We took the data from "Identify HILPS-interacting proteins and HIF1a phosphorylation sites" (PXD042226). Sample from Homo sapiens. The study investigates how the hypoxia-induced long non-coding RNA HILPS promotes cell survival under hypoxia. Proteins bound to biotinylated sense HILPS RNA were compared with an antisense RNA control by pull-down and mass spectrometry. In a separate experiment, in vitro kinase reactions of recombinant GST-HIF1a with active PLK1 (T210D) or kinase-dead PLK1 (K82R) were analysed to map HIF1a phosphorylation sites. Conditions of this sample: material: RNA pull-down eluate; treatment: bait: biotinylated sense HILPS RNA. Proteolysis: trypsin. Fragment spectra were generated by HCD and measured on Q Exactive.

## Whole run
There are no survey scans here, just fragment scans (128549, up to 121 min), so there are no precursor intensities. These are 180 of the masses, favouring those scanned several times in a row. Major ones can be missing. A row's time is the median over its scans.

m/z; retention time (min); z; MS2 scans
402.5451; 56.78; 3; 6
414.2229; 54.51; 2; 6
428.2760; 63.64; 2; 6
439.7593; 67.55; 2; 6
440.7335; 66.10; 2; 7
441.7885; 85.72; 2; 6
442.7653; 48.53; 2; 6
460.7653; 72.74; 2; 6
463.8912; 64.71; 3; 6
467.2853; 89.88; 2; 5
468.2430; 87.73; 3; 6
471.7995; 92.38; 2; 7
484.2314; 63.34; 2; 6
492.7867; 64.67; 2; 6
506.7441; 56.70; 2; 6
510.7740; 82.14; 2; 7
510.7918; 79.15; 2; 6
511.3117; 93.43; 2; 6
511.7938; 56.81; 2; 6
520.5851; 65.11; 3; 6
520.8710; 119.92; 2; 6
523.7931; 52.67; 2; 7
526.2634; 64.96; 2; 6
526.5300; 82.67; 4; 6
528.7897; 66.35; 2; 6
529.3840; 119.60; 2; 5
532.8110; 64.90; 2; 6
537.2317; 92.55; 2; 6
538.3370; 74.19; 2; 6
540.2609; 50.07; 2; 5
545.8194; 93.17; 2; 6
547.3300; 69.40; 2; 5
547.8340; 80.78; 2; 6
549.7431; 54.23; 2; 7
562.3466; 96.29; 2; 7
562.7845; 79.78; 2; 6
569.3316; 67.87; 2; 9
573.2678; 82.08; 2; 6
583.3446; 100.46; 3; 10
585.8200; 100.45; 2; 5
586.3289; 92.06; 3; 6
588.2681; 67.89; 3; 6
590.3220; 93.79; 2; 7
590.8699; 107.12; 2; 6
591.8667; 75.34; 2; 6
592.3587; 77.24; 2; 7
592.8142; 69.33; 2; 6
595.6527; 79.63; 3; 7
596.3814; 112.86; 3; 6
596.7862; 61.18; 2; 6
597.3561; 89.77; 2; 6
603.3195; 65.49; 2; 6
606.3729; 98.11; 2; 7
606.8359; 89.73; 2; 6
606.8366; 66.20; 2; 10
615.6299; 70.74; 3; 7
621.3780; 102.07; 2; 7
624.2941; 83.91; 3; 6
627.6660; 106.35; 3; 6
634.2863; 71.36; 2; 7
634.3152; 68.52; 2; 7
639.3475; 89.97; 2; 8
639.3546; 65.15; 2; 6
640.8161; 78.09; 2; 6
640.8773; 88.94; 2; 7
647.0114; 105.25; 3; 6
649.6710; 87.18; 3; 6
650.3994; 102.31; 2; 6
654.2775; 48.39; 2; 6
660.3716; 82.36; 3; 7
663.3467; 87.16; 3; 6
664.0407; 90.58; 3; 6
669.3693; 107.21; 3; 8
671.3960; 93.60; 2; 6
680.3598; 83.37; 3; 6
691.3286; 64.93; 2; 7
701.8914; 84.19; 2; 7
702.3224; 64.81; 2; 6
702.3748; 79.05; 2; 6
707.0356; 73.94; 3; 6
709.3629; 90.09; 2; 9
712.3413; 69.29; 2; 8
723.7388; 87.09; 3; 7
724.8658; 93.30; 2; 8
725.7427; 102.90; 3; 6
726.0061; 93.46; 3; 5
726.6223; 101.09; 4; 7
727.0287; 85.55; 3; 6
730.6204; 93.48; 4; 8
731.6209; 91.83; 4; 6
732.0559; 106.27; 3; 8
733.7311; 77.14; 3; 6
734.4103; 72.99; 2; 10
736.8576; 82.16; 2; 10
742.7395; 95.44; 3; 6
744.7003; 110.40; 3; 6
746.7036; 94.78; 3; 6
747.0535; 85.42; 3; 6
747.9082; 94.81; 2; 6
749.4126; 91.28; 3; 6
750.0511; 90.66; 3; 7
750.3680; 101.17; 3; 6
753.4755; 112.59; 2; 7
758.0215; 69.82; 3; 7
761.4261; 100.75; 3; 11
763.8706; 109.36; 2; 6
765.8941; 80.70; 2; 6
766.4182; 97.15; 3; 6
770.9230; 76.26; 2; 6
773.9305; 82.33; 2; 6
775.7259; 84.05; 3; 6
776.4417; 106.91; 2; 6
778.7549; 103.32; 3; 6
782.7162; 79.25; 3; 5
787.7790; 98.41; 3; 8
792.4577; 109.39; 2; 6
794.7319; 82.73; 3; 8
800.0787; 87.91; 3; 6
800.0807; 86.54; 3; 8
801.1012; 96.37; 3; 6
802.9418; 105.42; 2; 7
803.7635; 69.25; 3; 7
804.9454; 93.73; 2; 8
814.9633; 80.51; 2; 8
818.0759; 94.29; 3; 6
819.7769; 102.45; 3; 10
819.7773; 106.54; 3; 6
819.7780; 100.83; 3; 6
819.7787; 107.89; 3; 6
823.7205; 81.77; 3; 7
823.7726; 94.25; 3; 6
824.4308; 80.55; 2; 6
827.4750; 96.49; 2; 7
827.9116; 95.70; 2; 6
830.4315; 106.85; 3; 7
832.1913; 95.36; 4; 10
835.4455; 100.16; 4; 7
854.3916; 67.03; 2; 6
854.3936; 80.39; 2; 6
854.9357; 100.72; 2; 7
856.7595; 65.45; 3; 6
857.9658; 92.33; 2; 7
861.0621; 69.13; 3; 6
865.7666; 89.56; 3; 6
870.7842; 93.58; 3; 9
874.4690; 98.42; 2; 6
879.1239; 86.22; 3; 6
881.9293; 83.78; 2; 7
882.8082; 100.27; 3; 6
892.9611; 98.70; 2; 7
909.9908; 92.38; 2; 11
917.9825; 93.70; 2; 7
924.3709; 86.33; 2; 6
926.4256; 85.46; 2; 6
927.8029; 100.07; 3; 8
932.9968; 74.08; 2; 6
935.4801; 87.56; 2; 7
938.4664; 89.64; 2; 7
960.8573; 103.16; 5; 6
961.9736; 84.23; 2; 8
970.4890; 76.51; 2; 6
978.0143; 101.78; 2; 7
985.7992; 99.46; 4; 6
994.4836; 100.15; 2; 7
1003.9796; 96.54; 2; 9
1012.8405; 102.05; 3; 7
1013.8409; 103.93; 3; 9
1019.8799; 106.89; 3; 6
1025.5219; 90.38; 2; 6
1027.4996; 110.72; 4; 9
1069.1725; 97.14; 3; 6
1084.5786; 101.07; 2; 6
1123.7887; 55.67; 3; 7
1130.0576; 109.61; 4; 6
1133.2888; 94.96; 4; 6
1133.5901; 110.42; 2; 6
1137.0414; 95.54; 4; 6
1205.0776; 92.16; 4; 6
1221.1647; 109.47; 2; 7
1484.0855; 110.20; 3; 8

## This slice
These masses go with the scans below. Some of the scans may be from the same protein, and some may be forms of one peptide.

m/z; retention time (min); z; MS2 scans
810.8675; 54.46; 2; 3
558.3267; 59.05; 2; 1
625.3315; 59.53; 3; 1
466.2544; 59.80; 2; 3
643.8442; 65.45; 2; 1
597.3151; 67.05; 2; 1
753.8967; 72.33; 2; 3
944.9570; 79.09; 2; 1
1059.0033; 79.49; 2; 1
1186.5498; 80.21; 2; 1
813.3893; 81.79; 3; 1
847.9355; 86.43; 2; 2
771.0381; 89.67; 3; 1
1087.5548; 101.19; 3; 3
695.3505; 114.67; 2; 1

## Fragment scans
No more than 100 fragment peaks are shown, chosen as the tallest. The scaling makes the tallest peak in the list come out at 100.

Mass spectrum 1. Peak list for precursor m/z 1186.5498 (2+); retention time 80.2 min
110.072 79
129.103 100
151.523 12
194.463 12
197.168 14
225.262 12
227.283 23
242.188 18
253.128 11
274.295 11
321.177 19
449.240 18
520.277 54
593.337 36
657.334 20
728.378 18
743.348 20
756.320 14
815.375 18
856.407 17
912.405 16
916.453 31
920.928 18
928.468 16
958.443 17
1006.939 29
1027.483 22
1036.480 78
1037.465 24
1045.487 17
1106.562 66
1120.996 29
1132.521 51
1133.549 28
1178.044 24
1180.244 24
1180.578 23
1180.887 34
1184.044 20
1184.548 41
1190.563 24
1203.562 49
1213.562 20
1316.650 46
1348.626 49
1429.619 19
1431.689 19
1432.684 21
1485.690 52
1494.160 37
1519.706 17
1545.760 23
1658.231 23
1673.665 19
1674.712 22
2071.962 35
Peak identities: 110.07 (Imm-H), 242.19 (b2), 743.35 (b13^2), 815.38 (b7), 856.41 (b15^2), 912.41 (b16-NH3^2), 920.93 (b16^2), 928.47 (b8), 1006.94 (b18^2), 1121.00 (b20^2), 1178.04 (parent-NH3^2), 1190.56 (b10), 1348.63 (b12), 1485.69 (b13)
Rank 1: KLAEEEDLFDSAHPEEGDLDL (prob. 99%)
From: Scaffold attachment factor B1 (SAFB, Q15424) (or a close relative)

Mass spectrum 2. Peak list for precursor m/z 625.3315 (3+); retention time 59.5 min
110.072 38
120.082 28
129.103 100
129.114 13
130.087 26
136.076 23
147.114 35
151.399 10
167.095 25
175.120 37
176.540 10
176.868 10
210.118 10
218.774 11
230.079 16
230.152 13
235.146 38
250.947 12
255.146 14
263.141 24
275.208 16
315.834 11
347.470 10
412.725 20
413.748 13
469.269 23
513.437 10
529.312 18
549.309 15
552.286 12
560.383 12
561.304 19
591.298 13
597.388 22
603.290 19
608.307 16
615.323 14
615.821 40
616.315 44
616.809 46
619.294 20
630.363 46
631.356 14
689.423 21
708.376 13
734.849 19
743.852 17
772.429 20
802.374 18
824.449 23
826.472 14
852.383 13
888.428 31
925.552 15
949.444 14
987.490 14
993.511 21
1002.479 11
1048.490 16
Peak identities: 110.07 (Imm-H), 120.08 (Imm-F), 129.10 (y1-H2O), 130.09 (y1-NH3), 147.11 (y1), 230.08 (b2), 275.21 (y2), 413.75 (y7^2), 560.38 (y5), 689.42 (y6), 708.38 (y12^2), 734.85 (b13-H2O^2), 743.85 (b13^2), 772.43 (y13^2), 802.37 (b7), 826.47 (y7), 925.55 (y8), 949.44 (b8), 1048.49 (b9)
Rank 1: NDTKEDVFVHQ[+0.9840]TAIKK (prob. 98%)
From: Y-box-binding protein 1 (YBX1, P67809) (or a close relative)

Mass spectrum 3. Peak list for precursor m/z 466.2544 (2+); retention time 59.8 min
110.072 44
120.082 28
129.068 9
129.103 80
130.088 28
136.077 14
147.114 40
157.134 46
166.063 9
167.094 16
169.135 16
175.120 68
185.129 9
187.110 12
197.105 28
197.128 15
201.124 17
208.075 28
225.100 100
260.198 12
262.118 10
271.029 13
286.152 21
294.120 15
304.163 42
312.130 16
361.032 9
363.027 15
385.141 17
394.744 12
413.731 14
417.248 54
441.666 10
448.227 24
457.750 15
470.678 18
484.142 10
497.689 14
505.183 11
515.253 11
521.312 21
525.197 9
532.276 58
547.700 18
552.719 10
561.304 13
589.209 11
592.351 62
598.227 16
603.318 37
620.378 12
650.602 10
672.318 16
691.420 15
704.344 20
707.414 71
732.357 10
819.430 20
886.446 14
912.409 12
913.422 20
Peak identities: 110.07 (Imm-H), 120.08 (Imm-F), 129.10 (y1-H2O), 130.09 (y1-NH3), 147.11 (y1), 197.11 (a2), 225.10 (b2), 260.20 (y2), 294.12 (b3-H2O), 312.13 (b3), 413.73 (y7-H2O^2), 457.75 (parent-NH3^2), 521.31 (y4), 620.38 (y5), 672.32 (b6), 707.41 (y6)
Rank 1: SHSVFNIK (prob. 99%)
From: Kinesin-like protein KIF23 (KIF23, Q02241)

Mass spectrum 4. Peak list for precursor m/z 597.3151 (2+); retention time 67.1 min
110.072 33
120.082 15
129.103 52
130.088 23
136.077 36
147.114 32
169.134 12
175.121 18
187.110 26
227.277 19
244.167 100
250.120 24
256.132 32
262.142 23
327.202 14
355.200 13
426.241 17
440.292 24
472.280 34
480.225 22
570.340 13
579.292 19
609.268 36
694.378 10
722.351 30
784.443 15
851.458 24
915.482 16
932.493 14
Peak identities: 110.07 (Imm-H), 129.10 (y1-H2O), 130.09 (y1-NH3), 147.11 (y1), 187.11 (a2), 262.14 (y2), 426.24 (y7^2), 472.28 (y4), 480.23 (b4), 609.27 (b5), 722.35 (b6), 851.46 (y7), 932.49 (b8)
Rank 1: DVQHELPLDK (prob. 99%)
From: Complex I intermediate-associated protein 30, mitochondrial (NDUFAF1, Q9Y375)

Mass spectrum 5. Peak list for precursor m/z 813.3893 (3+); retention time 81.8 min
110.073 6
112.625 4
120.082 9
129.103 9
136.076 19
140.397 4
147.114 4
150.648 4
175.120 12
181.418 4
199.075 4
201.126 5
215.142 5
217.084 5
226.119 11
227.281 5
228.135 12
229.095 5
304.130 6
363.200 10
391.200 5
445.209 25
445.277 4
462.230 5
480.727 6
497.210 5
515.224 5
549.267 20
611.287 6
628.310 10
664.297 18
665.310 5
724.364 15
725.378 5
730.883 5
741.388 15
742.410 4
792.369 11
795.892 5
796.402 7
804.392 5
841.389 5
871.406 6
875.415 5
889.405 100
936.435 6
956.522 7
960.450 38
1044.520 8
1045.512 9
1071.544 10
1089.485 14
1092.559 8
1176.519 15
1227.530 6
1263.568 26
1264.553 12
Peak identities: 136.08 (Imm-Y), 175.12 (y1), 201.13 (int. LS), 215.14 (int. TL), 217.08 (int. SE), 226.12 (int. PQ), 229.10 (b2), 363.20 (y3), 445.21 (y8^2), 480.73 (y9^2), 497.21 (b5-H2O), 515.22 (b5), 549.27 (y5), 611.29 (b6-NH3), 628.31 (b6), 664.30 (y6), 724.36 (b7-NH3), 741.39 (b7), 871.41 (y8-H2O), 889.41 (y8), 960.45 (y9), 1044.52 (b10-H2O), 1045.51 (b10-NH3), 1089.49 (y10), 1176.52 (y11), 1263.57 (y12)
Rank 1: NNQSALLYGTLSSEAPQDGESTR (prob. 99%)
From: Complex I intermediate-associated protein 30, mitochondrial (NDUFAF1, Q9Y375)

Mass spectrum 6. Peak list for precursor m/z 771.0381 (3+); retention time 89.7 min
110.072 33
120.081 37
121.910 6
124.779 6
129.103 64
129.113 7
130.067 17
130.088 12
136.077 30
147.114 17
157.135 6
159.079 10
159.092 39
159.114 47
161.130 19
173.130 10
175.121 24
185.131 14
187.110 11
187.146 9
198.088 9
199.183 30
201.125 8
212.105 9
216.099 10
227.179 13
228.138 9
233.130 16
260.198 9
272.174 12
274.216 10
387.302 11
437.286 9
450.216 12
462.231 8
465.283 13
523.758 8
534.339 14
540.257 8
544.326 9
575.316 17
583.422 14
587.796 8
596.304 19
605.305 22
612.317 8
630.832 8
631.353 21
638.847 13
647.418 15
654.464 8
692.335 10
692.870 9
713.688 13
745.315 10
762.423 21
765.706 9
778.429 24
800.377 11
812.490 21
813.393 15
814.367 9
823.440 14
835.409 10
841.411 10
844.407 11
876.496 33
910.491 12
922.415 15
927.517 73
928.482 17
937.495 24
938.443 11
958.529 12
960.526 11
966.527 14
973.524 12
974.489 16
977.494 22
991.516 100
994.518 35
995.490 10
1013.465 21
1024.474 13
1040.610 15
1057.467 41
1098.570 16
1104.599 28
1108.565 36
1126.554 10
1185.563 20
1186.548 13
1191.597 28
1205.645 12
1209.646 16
Peak identities: 120.08 (Imm-F), 129.11 (Imm-R), 159.09 (Imm-W), 175.12 (y1), 450.22 (b8^2), 713.69 (y17^3), 800.38 (b14^2), 813.39 (y6), 1013.47 (b9), 1057.47 (y8), 1126.55 (b10), 1185.56 (y9)
Rank 1: GDGRPWMVNIKEDTDFFQR (prob. 90%)
From: Complex I intermediate-associated protein 30, mitochondrial (NDUFAF1, Q9Y375)

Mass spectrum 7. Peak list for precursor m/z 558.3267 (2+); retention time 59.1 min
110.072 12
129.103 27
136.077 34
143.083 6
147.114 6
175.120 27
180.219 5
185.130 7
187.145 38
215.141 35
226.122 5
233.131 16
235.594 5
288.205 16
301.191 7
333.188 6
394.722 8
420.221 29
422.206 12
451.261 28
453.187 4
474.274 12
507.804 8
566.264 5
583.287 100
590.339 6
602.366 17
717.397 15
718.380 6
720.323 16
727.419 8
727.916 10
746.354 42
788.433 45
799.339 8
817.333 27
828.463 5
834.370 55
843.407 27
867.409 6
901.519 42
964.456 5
Peak identities: 175.12 (y1), 187.15 (a2), 215.14 (b2), 288.21 (y2), 394.72 (y7^2), 451.26 (y8^2), 474.27 (y4), 507.80 (y9^2), 602.37 (y5), 717.40 (y6), 788.43 (y7), 901.52 (y8)
Rank 1: TLLADKGEIR (prob. 99%)
From: Metastasis-associated protein MTA1 (MTA1, Q13330) (or a close relative)

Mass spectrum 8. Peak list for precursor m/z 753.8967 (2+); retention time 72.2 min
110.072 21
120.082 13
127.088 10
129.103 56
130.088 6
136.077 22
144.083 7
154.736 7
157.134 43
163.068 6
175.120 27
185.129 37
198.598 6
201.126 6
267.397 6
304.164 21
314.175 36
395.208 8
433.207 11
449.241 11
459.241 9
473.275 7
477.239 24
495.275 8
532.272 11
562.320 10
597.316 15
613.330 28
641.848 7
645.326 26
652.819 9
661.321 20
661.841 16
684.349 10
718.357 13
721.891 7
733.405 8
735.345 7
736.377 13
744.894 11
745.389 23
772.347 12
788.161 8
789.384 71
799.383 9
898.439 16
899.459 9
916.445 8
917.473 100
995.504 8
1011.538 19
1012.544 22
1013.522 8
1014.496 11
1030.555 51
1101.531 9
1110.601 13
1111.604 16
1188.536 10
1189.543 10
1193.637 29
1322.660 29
Peak identities: 136.08 (Imm-Y), 157.13 (a2), 175.12 (y1), 185.13 (b2), 304.16 (y2), 314.18 (b3), 433.21 (y3), 449.24 (a4), 459.24 (y7^2), 477.24 (b4), 532.27 (y4), 597.32 (y9^2), 661.32 (y5), 661.84 (y10^2), 744.89 (parent-H2O^2), 745.39 (parent-NH3^2), 772.35 (y6-NH3), 789.38 (y6), 899.46 (y7-H2O), 917.47 (y7), 1012.54 (y8-H2O), 1013.52 (y8-NH3), 1030.56 (y8), 1193.64 (y9), 1322.66 (y10)
Rank 1: ALEYLKQEVEER (prob. 99%)
From: Spliceosome associated factor 3, U4/U6 recycling protein (SART3, Q15020)

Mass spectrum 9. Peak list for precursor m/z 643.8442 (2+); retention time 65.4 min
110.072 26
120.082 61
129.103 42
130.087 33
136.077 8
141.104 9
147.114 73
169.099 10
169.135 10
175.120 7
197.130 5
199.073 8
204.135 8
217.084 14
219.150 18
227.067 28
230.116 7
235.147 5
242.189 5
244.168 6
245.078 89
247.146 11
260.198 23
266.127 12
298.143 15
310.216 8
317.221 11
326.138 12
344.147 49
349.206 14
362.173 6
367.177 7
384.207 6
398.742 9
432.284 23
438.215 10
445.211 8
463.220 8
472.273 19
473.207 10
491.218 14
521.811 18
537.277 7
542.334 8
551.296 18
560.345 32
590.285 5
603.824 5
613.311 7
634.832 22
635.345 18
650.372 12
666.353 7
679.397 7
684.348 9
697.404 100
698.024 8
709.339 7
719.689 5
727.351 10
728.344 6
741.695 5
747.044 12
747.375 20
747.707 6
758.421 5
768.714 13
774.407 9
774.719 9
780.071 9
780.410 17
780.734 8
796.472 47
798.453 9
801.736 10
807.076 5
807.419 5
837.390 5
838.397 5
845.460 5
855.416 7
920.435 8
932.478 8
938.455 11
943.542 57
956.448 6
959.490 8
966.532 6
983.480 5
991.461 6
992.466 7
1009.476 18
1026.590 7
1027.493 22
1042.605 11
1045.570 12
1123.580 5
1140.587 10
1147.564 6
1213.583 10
Peak identities: 110.07 (Imm-H), 120.08 (Imm-F), 129.10 (y1-H2O), 130.09 (y1-NH3), 147.11 (y1), 217.08 (a2), 219.15 (int. VF-CO), 227.07 (b2-H2O), 230.12 (int. QT), 242.19 (y2-H2O), 245.08 (b2), 247.15 (int. VF), 260.20 (y2), 266.13 (int. HQ), 326.14 (b3-H2O), 344.15 (b3), 349.21 (y6^2), 362.17 (int. DVF), 367.18 (int. HQT), 384.21 (int. FVH), 398.74 (y7^2), 432.28 (y4), 438.22 (int. HQTA), 463.22 (a4), 472.27 (y8^2), 473.21 (b4-H2O), 491.22 (b4), 521.81 (y9^2), 542.33 (y5-H2O), 560.35 (y5), 590.29 (b5), 634.83 (parent-H2O^2), 679.40 (y6-H2O), 697.40 (y6), 709.34 (b6-H2O), 727.35 (b6), 796.47 (y7), 837.39 (b7-H2O), 838.40 (b7-H2O isotope), 855.42 (b7), 938.46 (b8-H2O), 943.54 (y8), 956.45 (b8), 1009.48 (b9-H2O), 1027.49 (b9), 1042.61 (y9), 1140.59 (b10)
Rank 1: EDVFVHQTAIK (prob. 99%)
From: Y-box-binding protein 1 (YBX1, P67809) (or a close relative)

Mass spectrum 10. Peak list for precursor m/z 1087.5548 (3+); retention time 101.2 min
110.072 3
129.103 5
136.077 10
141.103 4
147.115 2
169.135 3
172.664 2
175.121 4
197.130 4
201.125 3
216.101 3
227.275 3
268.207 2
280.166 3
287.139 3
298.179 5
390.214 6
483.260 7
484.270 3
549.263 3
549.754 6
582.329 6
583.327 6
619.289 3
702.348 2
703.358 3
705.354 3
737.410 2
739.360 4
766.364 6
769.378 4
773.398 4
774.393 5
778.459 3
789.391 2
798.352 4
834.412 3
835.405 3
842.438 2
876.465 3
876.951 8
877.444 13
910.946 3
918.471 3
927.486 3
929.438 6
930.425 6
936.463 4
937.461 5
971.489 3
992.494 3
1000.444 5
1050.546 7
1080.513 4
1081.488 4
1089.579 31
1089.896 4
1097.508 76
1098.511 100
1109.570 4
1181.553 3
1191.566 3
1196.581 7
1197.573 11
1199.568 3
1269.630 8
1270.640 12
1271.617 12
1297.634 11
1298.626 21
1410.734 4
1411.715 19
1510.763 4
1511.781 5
Peak identities: 136.08 (Imm-Y), 175.12 (y1), 280.17 (int. PVT-H2O), 287.14 (int. TNA), 298.18 (int. PVT), 390.21 (y3), 483.26 (int. PVTNA), 484.27 (b4-H2O), 549.26 (y9^2), 582.33 (int. PVTNAV), 619.29 (y5), 702.35 (b6), 766.36 (y6), 773.40 (b7), 929.44 (y7), 936.46 (b8), 1000.44 (y8), 1097.51 (y9), 1098.51 (y9 isotope), 1196.58 (y10), 1269.63 (b11), 1297.63 (y11), 1410.73 (y12)
Rank 1: MKEIAEAYLGYPVTNAVITVPAYFNDSQR (prob. 90%)
From: Heat shock 70 kDa protein 1A (HSPA1A, P0DMV8)

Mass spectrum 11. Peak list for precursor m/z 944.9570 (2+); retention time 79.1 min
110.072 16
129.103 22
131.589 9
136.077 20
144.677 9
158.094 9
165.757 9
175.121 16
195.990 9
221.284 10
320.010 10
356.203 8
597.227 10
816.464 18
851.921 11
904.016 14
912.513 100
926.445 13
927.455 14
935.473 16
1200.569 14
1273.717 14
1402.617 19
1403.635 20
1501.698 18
Peak identities: 110.07 (Imm-H), 158.09 (y1-NH3), 175.12 (y1), 1200.57 (y10), 1402.62 (y12), 1501.70 (y13)
Rank 1: VSVTVSDDGTLHMHFSR isolated at M+1 (prob. 90%)
From: RNA-binding protein NOB1 (NOB1, Q9ULX3)

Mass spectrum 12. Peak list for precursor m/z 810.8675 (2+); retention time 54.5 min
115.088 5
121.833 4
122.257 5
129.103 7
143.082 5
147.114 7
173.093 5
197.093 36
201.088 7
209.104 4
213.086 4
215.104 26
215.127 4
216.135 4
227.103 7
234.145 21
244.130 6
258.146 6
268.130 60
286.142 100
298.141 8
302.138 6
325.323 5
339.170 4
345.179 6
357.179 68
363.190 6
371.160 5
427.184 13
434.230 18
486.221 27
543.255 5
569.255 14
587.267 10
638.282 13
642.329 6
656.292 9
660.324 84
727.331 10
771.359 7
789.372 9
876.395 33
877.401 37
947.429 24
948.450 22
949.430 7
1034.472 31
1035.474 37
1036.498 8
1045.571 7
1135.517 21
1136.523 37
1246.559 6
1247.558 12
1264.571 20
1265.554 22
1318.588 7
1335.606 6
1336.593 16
Peak identities: 115.09 (int. AA-CO), 129.10 (y1-H2O), 143.08 (int. AA), 147.11 (y1), 173.09 (int. TA), 197.09 (b2-H2O), 201.09 (int. AE), 215.10 (b2), 216.14 (y2-H2O), 227.10 (int. EP), 234.15 (y2), 244.13 (int. TAA), 258.15 (a3), 268.13 (b3-H2O), 286.14 (b3), 298.14 (int. PEA), 302.14 (int. AET), 339.17 (b4-H2O), 345.18 (y3-H2O), 357.18 (b4), 363.19 (y3), 427.18 (int. EPEA), 434.23 (y4), 486.22 (b5), 569.26 (b6-H2O), 587.27 (b6), 656.29 (b7-H2O), 660.32 (y6), 727.33 (b8-H2O), 771.36 (y7-H2O), 789.37 (y7), 876.40 (y8), 877.40 (y8 isotope), 947.43 (y9), 1034.47 (y10), 1035.47 (y10 isotope), 1135.52 (y11), 1246.56 (y12-H2O), 1247.56 (y12-NH3), 1264.57 (y12), 1318.59 (y13-NH3), 1335.61 (y13)
Rank 1: [+42.0106]-ATAAETSASEPEAESK (prob. 99%)
From: Spliceosome associated factor 3, U4/U6 recycling protein (SART3, Q15020)

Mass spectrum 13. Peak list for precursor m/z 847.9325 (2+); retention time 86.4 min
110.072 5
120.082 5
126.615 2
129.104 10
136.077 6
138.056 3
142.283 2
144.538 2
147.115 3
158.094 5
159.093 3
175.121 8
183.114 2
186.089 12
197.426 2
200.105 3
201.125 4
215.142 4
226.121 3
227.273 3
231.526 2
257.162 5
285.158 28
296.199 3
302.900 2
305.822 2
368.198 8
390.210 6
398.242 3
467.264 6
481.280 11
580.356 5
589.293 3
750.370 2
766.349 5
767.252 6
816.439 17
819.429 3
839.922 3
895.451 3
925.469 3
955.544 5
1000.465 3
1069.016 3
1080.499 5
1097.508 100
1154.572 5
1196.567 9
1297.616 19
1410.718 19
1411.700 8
Compared with scan 10, this peptide measures about 1565.79 Da lighter. Recurring here: that scan's y1, y3, y6, y8, y9, y10, y11 and y12.
Peak identities: 120.08 (Imm-F), 136.08 (Imm-Y), 158.09 (a2), 175.12 (y1), 183.11 (int. TV-H2O), 186.09 (b2), 201.13 (int. TV), 215.14 (int. IT), 257.16 (a3), 285.16 (b3), 390.21 (y3), 398.24 (b4), 481.28 (b5-H2O), 580.36 (b6-H2O), 766.35 (y6), 1000.47 (y8), 1080.50 (y9-NH3), 1097.51 (y9), 1196.57 (y10), 1297.62 (y11), 1410.72 (y12)
Rank 1: NAVITVPAYFNDSQR (prob. 99%)
From: Heat shock 70 kDa protein 1A (HSPA1A, P0DMV8) (or a close relative)

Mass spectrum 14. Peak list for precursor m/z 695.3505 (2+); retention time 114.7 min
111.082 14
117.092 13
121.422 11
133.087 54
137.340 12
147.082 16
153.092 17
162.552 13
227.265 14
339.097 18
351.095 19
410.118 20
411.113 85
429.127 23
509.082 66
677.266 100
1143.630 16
Peak identities: no ion series assigned
Rank 1: not identified

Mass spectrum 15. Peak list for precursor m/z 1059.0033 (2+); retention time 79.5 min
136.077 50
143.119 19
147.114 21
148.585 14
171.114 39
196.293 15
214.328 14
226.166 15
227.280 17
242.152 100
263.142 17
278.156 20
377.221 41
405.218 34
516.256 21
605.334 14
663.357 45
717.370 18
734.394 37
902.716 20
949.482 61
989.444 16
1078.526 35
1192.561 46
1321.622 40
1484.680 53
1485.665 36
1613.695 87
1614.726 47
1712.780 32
Peak identities: 136.08 (Imm-Y), 143.12 (a2), 147.11 (y1), 171.11 (b2), 242.15 (b3), 263.14 (int. YV), 278.16 (y2), 377.22 (y3), 405.22 (b4), 663.36 (y6), 717.37 (y7-NH3), 734.39 (y7), 949.48 (y9), 1078.53 (y10), 1192.56 (y11), 1321.62 (y12), 1484.68 (y13), 1613.70 (y14), 1712.78 (y15)
Rank 1: GLAYVEYENESQASQAVMK (prob. 99%)
From: Spliceosome associated factor 3, U4/U6 recycling protein (SART3, Q15020)

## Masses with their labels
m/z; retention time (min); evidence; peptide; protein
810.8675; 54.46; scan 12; [+42.0106]-ATAAETSASEPEAESK; SART3
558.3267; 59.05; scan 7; TLLADKGEIR; MTA1 (or a close relative)
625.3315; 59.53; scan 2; NDTKEDVFVHQ[+0.9840]TAIKK; YBX1 (or a close relative)
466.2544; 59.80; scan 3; SHSVFNIK; KIF23
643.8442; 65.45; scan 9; EDVFVHQTAIK; YBX1 (or a close relative)
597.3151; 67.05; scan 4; DVQHELPLDK; NDUFAF1
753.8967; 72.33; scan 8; ALEYLKQEVEER; SART3
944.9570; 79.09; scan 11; VSVTVSDDGTLHMHFSR isolated at M+1; NOB1
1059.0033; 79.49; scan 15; GLAYVEYENESQASQAVMK; SART3
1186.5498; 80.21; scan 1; KLAEEEDLFDSAHPEEGDLDL; SAFB (or a close relative)
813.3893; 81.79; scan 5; NNQSALLYGTLSSEAPQDGESTR; NDUFAF1
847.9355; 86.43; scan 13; NAVITVPAYFNDSQR; HSPA1A (or a close relative)
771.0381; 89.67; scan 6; GDGRPWMVNIKEDTDFFQR; NDUFAF1
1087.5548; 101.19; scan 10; MKEIAEAYLGYPVTNAVITVPAYFNDSQR; HSPA1A
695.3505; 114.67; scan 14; unassigned; -

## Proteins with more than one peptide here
- Scans 2 and 9: 2 peptides of Y-box-binding protein 1 (YBX1, P67809). These scans cover residues 78-93 of its 324 residues. Each could also come from a close relative.
- Scans 4, 5 and 6: 3 peptides of Complex I intermediate-associated protein 30, mitochondrial (NDUFAF1, Q9Y375). These scans cover residues 157-179, 214-232 and 269-278 of its 327 residues.
- Scans 8, 12 and 15: 3 peptides of Spliceosome associated factor 3, U4/U6 recycling protein (SART3, Q15020). These scans cover residues 2-17, 452-463 and 842-860 of its 963 residues.
- Scans 10 and 13: 2 peptides of Heat shock 70 kDa protein 1A (HSPA1A, P0DMV8). These scans cover residues 127-155 of its 641 residues. 1 of the peptides could also come from a close relative.